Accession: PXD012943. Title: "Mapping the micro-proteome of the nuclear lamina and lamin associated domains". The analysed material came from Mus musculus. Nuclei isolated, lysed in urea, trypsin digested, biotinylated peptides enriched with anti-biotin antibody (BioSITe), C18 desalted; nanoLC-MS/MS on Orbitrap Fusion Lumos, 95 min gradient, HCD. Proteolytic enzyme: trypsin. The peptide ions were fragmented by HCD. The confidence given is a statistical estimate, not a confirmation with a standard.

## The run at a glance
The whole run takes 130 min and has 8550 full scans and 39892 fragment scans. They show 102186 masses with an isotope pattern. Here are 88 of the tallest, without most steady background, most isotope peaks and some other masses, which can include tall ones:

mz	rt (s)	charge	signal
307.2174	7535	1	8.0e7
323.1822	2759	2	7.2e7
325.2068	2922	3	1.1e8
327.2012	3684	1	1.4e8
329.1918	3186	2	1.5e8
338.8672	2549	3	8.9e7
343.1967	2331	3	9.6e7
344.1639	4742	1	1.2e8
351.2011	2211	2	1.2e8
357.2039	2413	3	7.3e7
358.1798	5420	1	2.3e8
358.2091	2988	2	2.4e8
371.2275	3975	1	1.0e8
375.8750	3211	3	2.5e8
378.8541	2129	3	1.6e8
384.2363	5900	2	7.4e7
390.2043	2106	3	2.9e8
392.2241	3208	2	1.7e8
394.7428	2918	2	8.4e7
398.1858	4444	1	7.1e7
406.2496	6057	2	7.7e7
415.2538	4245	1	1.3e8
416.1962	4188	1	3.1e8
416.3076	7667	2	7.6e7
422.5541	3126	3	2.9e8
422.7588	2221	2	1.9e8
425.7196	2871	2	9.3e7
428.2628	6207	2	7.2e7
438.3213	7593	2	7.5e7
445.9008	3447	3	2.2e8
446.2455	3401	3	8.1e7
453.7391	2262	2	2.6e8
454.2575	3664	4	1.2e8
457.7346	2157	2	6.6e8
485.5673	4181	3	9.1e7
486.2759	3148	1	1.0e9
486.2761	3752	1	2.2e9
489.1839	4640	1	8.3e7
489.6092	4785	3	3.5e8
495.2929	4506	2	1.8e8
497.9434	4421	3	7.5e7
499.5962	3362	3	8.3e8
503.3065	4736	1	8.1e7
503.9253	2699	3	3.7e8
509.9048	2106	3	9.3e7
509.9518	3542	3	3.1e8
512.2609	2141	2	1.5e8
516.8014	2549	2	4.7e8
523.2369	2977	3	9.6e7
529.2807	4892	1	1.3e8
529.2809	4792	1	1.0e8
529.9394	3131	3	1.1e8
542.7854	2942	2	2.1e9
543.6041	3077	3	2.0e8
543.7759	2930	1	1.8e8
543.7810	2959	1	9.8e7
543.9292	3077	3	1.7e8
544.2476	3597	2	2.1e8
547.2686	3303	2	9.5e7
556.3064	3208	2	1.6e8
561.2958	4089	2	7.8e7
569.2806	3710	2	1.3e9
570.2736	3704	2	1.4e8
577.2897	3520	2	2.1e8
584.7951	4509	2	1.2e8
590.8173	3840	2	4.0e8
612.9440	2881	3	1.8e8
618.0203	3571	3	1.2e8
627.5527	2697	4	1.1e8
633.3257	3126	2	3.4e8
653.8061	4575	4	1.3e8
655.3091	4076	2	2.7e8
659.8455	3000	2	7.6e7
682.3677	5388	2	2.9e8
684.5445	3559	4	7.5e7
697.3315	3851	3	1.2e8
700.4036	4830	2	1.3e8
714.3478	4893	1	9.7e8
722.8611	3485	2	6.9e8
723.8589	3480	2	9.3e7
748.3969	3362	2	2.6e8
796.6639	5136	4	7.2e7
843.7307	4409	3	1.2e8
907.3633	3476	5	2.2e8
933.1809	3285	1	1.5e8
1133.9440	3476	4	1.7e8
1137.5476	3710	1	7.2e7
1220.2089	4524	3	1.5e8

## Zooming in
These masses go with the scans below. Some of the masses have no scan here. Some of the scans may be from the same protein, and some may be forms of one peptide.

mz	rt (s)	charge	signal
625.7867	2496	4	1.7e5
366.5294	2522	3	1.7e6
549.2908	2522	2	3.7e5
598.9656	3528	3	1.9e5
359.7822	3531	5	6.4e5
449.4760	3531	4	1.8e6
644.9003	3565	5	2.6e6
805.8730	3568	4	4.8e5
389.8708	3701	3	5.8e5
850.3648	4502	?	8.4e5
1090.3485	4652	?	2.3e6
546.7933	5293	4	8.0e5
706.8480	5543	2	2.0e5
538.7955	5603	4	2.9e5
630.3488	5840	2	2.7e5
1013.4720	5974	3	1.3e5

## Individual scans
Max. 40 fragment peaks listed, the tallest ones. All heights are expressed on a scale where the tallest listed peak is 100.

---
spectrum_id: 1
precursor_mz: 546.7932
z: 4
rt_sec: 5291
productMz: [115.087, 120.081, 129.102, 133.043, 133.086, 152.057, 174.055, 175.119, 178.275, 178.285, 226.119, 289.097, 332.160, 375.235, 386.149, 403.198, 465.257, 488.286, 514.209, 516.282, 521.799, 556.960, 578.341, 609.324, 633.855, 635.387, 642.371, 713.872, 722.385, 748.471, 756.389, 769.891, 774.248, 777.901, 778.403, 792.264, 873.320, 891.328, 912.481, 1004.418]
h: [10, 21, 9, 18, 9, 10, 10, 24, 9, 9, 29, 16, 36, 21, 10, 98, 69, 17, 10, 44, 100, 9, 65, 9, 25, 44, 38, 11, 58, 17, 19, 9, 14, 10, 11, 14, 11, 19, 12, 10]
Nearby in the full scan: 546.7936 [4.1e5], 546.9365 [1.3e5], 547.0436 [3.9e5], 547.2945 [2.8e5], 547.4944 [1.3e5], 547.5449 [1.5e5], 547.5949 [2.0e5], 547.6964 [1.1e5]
Sequence: LW[Dioxidation]ALPQC[Carbamidomethyl]QLLGVFTGHRR (good)
Source protein: Transducin beta-like protein 3 (Tbl3, Q8C4J7)
Annotated peaks: Imm-F 120.081; Imm-C(cam) 133.043; y_1 175.119; int PQ 226.119; int QC[Carbamidomethyl] 289.097; b_2 332.160; int PQC[Carbamidomethyl] 386.149; b_3 403.198; y_8^2 465.257; a_4 488.286; int PQC[Carbamidomethyl]Q 514.209; b_4 516.282; y_9^2 521.799; y_14^3 556.960; y_10^2 578.341; y_5-NH3 609.324; y_11-NH3^2 633.855; y_11^2 642.371; y_12-NH3^2 713.872; y_12^2 722.385; y_6-NH3 756.389; y_13-NH3^2 777.901; y_13-NH3^2 iso1 778.403; y_8-NH3 912.481

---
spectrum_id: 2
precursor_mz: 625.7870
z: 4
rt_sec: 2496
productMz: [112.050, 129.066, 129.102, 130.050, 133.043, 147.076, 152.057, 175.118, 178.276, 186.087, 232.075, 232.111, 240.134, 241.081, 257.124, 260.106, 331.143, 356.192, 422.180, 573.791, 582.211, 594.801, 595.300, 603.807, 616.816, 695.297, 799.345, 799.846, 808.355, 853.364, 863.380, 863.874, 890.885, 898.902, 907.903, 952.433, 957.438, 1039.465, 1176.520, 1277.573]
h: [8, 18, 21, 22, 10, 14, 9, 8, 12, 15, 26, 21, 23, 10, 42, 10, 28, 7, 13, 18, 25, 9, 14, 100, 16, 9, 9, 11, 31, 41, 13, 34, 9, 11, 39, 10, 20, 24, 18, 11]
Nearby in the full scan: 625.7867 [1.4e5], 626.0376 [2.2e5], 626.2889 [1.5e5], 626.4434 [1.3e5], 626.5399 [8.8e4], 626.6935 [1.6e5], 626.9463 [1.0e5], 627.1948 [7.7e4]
Sequence: AGQVAC[Carbamidomethyl]VAQGSGHTHSVGTIC[Carbamidomethyl]C[Carbamidomethyl]SR (firm)
Source protein: Transducin beta-like protein 3 (Tbl3, Q8C4J7)
Annotated peaks: b_2 129.066; Imm-C(cam) 133.043; y_1 175.118; int GQ 186.087; int AC[Carbamidomethyl] 232.075; int C[Carbamidomethyl]V-CO 232.111; b_3 257.124; int C[Carbamidomethyl]V 260.106; int VAC[Carbamidomethyl] 331.143; b_4 356.192; y_3 422.180; y_4 582.211; y_5 695.297; y_15-H2O^2 799.345; y_15-NH3^2 799.846; y_15^2 808.355; y_7 853.364; y_16-H2O^2 863.380; y_16-NH3^2 863.874; y_17-H2O^2 898.902; y_17^2 907.903; y_8 952.433; y_18^2 957.438; y_9 1039.465; y_10 1176.520; y_11 1277.573

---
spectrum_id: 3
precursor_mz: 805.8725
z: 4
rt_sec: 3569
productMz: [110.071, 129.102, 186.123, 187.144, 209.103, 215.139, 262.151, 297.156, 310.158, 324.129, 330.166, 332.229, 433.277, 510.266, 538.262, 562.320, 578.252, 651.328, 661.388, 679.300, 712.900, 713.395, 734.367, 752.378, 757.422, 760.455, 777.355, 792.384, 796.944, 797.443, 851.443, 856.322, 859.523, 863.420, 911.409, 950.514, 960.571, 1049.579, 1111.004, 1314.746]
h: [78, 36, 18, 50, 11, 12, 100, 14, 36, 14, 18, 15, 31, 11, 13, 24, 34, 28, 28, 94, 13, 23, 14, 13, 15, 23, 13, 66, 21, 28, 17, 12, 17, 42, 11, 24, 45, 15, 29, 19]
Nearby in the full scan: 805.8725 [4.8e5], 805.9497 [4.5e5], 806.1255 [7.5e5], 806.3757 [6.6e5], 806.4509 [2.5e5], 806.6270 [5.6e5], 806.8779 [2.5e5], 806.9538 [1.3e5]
Sequence: TLDAHEDKVWGLHC[Carbamidomethyl]SQLDDHAITGGSDSR (good)
Source protein: Transducin beta-like protein 3 (Tbl3, Q8C4J7)
Annotated peaks: Imm-H 110.071; a_2 187.144; int AH 209.103; b_2 215.139; y_2 262.151; int DAH 324.129; b_3 330.166; a_5 510.266; b_5 538.262; y_6 578.252; y_7 679.300; y_8 792.384; y_9 863.420; b_19^2 1111.004

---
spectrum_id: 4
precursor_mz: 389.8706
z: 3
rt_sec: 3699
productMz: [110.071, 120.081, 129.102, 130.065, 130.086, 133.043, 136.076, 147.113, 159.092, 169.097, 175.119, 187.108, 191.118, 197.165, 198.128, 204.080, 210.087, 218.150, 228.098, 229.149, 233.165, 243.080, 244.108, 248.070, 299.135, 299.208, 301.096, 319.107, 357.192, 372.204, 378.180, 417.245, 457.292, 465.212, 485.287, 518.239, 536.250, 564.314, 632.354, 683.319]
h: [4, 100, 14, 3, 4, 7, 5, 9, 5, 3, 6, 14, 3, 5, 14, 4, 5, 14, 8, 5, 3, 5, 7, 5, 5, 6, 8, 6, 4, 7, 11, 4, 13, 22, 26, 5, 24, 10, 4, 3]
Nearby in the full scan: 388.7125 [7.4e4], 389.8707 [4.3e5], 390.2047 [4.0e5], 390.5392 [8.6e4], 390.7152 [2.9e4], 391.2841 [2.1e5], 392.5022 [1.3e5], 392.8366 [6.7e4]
Sequence: KGWLFASC[Carbamidomethyl]AK (firm)
Source protein: Transducin beta-like protein 3 (Tbl3, Q8C4J7)
Annotated peaks: Imm-F 120.081; y_1-H2O 129.102; y_1-NH3 130.086; Imm-C(cam) 133.043; y_1 147.113; Imm-W 159.092; b_2-NH3 169.097; y_2 218.150; int GW 244.108; int SC[Carbamidomethyl] 248.070; int ASC[Carbamidomethyl]-H2O 301.096; int ASC[Carbamidomethyl] 319.107; int GWL 357.192; b_3 372.204; y_3 378.180; a_4 457.292; y_4 465.212; b_4 485.287; y_5-H2O 518.239; y_5 536.250; b_5 632.354; y_6 683.319

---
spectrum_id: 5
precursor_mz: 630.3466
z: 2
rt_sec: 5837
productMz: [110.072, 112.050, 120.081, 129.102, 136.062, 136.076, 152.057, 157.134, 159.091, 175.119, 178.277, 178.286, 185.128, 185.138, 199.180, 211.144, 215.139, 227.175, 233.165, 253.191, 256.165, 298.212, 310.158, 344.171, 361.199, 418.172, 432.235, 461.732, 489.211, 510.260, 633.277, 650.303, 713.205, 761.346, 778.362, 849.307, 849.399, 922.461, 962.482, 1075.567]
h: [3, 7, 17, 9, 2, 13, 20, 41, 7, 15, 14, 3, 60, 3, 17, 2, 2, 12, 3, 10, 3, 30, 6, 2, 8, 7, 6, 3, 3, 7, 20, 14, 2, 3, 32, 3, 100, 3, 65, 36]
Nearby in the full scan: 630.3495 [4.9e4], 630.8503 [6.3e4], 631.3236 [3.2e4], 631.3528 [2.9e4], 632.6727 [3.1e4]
Sequence: ALLLAQW[Dioxidation]AWR (good)
Source protein: Transducin beta-like protein 3 (Tbl3, Q8C4J7)
Annotated peaks: a_2 157.134; Imm-W 159.091; y_1 175.119; b_2 185.128; int LL-CO 199.180; int LL 227.175; b_3 298.212; y_2-NH3 344.171; y_2 361.199; int AQW[Dioxidation] 418.172; y_3 432.235; int AQW[Dioxidation]A 489.211; y_4-NH3 633.277; y_4 650.303; y_5 778.362; y_6 849.399; y_7 962.482; y_8 1075.567

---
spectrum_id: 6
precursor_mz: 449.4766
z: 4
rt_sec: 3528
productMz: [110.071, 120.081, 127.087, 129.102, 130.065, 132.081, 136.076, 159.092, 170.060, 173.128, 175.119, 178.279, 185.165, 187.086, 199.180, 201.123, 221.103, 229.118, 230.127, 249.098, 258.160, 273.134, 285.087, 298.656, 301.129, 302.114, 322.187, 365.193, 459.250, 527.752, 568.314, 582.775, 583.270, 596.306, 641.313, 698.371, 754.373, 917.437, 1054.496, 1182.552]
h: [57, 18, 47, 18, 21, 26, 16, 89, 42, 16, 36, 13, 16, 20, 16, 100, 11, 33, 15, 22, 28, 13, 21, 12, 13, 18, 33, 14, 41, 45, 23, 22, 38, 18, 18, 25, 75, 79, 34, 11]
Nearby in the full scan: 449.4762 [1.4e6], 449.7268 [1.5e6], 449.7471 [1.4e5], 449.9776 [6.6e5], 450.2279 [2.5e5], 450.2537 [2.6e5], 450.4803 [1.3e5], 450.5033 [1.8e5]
Sequence: VWDIVQHYGTHHFR (firm)
Source protein: Transducin beta-like protein 3 (Tbl3, Q8C4J7)
Annotated peaks: Imm-H 110.071; Imm-F 120.081; Imm-Y 136.076; Imm-W 159.092; y_1 175.119; int DI-CO 201.123; int DI 229.118; y_3^2 230.127; a_2 258.160; int HY-CO 273.134; y_4^2 298.656; int HY 301.129; int WD 302.114; y_2 322.187; int VQH 365.193; y_3 459.250; y_8^2 527.752; y_9-H2O^2 582.775; y_9-NH3^2 583.270; y_4 596.306; y_10^2 641.313; y_6 754.373; y_7 917.437; y_8 1054.496; y_9 1182.552

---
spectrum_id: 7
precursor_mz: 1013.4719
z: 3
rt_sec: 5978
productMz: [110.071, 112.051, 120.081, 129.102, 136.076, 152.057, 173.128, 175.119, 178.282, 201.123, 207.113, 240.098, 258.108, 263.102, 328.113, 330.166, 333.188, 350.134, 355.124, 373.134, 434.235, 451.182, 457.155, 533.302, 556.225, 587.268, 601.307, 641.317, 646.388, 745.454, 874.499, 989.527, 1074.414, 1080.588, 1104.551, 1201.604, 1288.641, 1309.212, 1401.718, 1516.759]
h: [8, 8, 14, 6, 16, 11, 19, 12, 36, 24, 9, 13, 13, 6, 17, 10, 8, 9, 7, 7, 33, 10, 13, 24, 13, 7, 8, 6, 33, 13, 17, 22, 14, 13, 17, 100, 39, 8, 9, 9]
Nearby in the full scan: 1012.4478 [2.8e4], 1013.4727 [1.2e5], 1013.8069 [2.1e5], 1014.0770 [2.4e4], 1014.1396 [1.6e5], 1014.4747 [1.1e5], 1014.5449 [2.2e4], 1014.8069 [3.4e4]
Sequence: SLEQEDQEDITSFDLSPDDEVLVTASR (firm)
Source protein: Transducin beta-like protein 3 (Tbl3, Q8C4J7)
Annotated peaks: Imm-F 120.081; a_2 173.128; y_1 175.119; b_2 201.123; int EQ-H2O 240.098; int EQ 258.108; int FD 263.102; int PDD 328.113; b_3 330.166; y_3 333.188; int SFD 350.134; int QED-H2O 355.124; int QED 373.134; y_4 434.235; int TSFD 451.182; int PDDE 457.155; y_5 533.302; int PDDEV 556.225; b_5 587.268; y_11^2 601.307; y_6 646.388; y_7 745.454; y_8 874.499; y_9 989.527; b_9 1074.414; y_10 1104.551; y_11 1201.604; y_12 1288.641; y_13 1401.718; y_14 1516.759

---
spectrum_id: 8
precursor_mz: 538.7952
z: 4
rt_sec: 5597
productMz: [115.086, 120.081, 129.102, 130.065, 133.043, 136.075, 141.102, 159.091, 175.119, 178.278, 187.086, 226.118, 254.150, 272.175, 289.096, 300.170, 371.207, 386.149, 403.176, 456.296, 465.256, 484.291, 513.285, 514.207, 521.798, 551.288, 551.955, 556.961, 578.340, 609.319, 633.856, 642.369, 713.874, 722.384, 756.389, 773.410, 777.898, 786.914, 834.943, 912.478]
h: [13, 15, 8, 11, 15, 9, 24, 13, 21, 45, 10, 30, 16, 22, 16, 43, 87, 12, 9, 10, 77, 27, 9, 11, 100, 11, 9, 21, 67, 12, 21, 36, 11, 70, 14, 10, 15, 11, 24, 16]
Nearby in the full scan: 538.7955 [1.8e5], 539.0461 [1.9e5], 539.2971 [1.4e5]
Compared with scan 1, the neutral mass is about 31.99 Da lighter. The peaks in common include that scan's y_1, y_8^2, y_9^2, y_10^2, y_11^2, y_12^2 and y_14^3. Moved by the same mass: scan 1's b_2 to 300.170, b_3 to 371.207, b_4 to 484.291.
Sequence: LWALPQC[Carbamidomethyl]QLLGVFTGHRR (firm)
Source protein: Transducin beta-like protein 3 (Tbl3, Q8C4J7)
Annotated peaks: Imm-F 120.081; Imm-C(cam) 133.043; Imm-W 159.091; y_1 175.119; int PQ 226.118; a_2 272.175; int QC[Carbamidomethyl] 289.096; b_2 300.170; b_3 371.207; int PQC[Carbamidomethyl] 386.149; a_4 456.296; y_8^2 465.256; b_4 484.291; y_9-NH3^2 513.285; int PQC[Carbamidomethyl]Q 514.207; y_9^2 521.798; y_14^3 556.961; y_10^2 578.340; y_5-NH3 609.319; y_11-NH3^2 633.856; y_11^2 642.369; y_12-NH3^2 713.874; y_12^2 722.384; y_6-NH3 756.389; y_6 773.410; y_13-NH3^2 777.898; y_14^2 834.943; y_8-NH3 912.478

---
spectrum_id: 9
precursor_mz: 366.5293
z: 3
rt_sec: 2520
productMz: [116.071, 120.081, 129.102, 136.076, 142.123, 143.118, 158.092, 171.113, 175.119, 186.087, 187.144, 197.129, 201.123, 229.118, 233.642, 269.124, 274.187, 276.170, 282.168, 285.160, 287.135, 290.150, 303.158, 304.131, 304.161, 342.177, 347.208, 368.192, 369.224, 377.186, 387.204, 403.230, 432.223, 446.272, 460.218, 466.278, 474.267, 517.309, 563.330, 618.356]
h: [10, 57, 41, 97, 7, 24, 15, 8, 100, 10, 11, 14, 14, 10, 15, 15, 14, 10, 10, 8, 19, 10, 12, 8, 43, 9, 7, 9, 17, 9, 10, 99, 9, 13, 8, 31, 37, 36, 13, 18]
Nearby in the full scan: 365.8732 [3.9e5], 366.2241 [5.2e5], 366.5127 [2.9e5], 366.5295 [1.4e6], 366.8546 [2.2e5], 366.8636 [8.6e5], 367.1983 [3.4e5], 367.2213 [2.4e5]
Sequence: FKANYAVER (firm)
Source protein: Transducin beta-like protein 3 (Tbl3, Q8C4J7)
Annotated peaks: Imm-F 120.081; Imm-Y 136.076; int AV-CO 143.118; y_1-NH3 158.092; int AV 171.113; y_1 175.119; int AN 186.087; int VE-CO 201.123; int VE 229.118; b_2 276.170; y_2-NH3 287.135; y_2 304.161; b_3 347.208; y_3 403.230; y_4 474.267

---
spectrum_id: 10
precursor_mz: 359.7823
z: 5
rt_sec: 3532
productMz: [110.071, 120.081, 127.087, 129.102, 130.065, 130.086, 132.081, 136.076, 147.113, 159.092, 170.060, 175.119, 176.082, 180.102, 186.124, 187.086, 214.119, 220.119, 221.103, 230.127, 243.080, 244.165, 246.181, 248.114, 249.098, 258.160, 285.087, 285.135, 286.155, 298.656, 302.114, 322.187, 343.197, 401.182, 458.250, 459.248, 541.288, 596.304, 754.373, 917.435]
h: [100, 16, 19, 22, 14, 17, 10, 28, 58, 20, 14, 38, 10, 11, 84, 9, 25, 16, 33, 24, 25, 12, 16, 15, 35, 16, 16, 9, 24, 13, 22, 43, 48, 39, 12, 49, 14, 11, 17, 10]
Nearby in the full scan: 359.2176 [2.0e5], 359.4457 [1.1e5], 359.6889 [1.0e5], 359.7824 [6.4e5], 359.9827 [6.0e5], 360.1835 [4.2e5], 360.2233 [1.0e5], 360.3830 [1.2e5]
Same neutral mass as scan 6, in a different charge state and at about the same time. Recurring here: scan 6's y_1, y_2, y_3, y_3^2, y_4, y_4^2, y_6 and y_7.
Sequence: VWDIVQHYGTHHFR (firm)
Source protein: Transducin beta-like protein 3 (Tbl3, Q8C4J7)
Annotated peaks: Imm-H 110.071; Imm-F 120.081; Imm-Y 136.076; Imm-W 159.092; y_1 175.119; y_3^2 230.127; a_2 258.160; int HF 285.135; b_2 286.155; y_4^2 298.656; int WD 302.114; y_2 322.187; b_3 401.182; y_3 459.248; y_4 596.304; y_6 754.373; y_7 917.435

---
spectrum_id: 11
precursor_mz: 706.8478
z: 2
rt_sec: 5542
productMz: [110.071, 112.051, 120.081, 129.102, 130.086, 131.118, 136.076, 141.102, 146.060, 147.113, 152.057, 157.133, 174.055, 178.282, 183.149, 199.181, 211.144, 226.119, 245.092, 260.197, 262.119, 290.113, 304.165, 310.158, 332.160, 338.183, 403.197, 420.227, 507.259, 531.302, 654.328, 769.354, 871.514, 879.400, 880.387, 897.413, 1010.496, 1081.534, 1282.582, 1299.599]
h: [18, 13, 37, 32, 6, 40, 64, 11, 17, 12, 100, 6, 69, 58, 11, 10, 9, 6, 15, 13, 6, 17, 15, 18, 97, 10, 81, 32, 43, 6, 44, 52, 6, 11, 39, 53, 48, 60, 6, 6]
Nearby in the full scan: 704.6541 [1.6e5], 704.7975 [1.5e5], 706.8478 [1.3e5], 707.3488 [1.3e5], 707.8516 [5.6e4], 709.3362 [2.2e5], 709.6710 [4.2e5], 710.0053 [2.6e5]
Sequence: LW[Dioxidation]ALQDFSC[Carbamidomethyl]LK (good)
Source protein: Transducin beta-like protein 3 (Tbl3, Q8C4J7)
Annotated peaks: Imm-F 120.081; y_1-H2O 129.102; y_1-NH3 130.086; y_1 147.113; y_2 260.197; int W[Dioxidation]A-CO 262.119; int W[Dioxidation]A 290.113; a_2 304.165; b_2 332.160; b_3 403.197; y_3 420.227; y_4 507.259; y_5 654.328; y_6 769.354; y_7-H2O 879.400; y_7-NH3 880.387; y_7 897.413; y_8 1010.496; y_9 1081.534; y_10-NH3 1282.582; y_10 1299.599

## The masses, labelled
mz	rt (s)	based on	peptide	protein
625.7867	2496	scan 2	AGQVAC[Carbamidomethyl]VAQGSGHTHSVGTIC[Carbamidomethyl]C[Carbamidomethyl]SR	Tbl3
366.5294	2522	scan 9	FKANYAVER	Tbl3
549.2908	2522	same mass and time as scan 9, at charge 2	FKANYAVER	Tbl3
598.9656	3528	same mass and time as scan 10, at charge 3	VWDIVQHYGTHHFR	Tbl3
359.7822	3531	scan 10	VWDIVQHYGTHHFR	Tbl3
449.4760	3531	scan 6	VWDIVQHYGTHHFR	Tbl3
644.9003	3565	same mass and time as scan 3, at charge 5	TLDAHEDKVWGLHC[Carbamidomethyl]SQLDDHAITGGSDSR	Tbl3
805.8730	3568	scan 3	TLDAHEDKVWGLHC[Carbamidomethyl]SQLDDHAITGGSDSR	Tbl3
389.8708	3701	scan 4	KGWLFASC[Carbamidomethyl]AK	Tbl3
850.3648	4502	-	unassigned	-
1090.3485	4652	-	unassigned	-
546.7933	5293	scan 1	LW[Dioxidation]ALPQC[Carbamidomethyl]QLLGVFTGHRR	Tbl3
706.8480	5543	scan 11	LW[Dioxidation]ALQDFSC[Carbamidomethyl]LK	Tbl3
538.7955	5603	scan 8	LWALPQC[Carbamidomethyl]QLLGVFTGHRR	Tbl3
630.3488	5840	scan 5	ALLLAQW[Dioxidation]AWR	Tbl3
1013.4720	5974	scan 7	SLEQEDQEDITSFDLSPDDEVLVTASR	Tbl3

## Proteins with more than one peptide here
- Scans 1, 2, 3, 4, 5, 6, 7, 8, 9, 10 and 11: 9 peptides of Transducin beta-like protein 3 (Tbl3, Q8C4J7). These scans cover residues 11-19, 60-96, 135-148, 387-396, 408-431, 505-522, 547-557 and 600-628 of its 801 residues.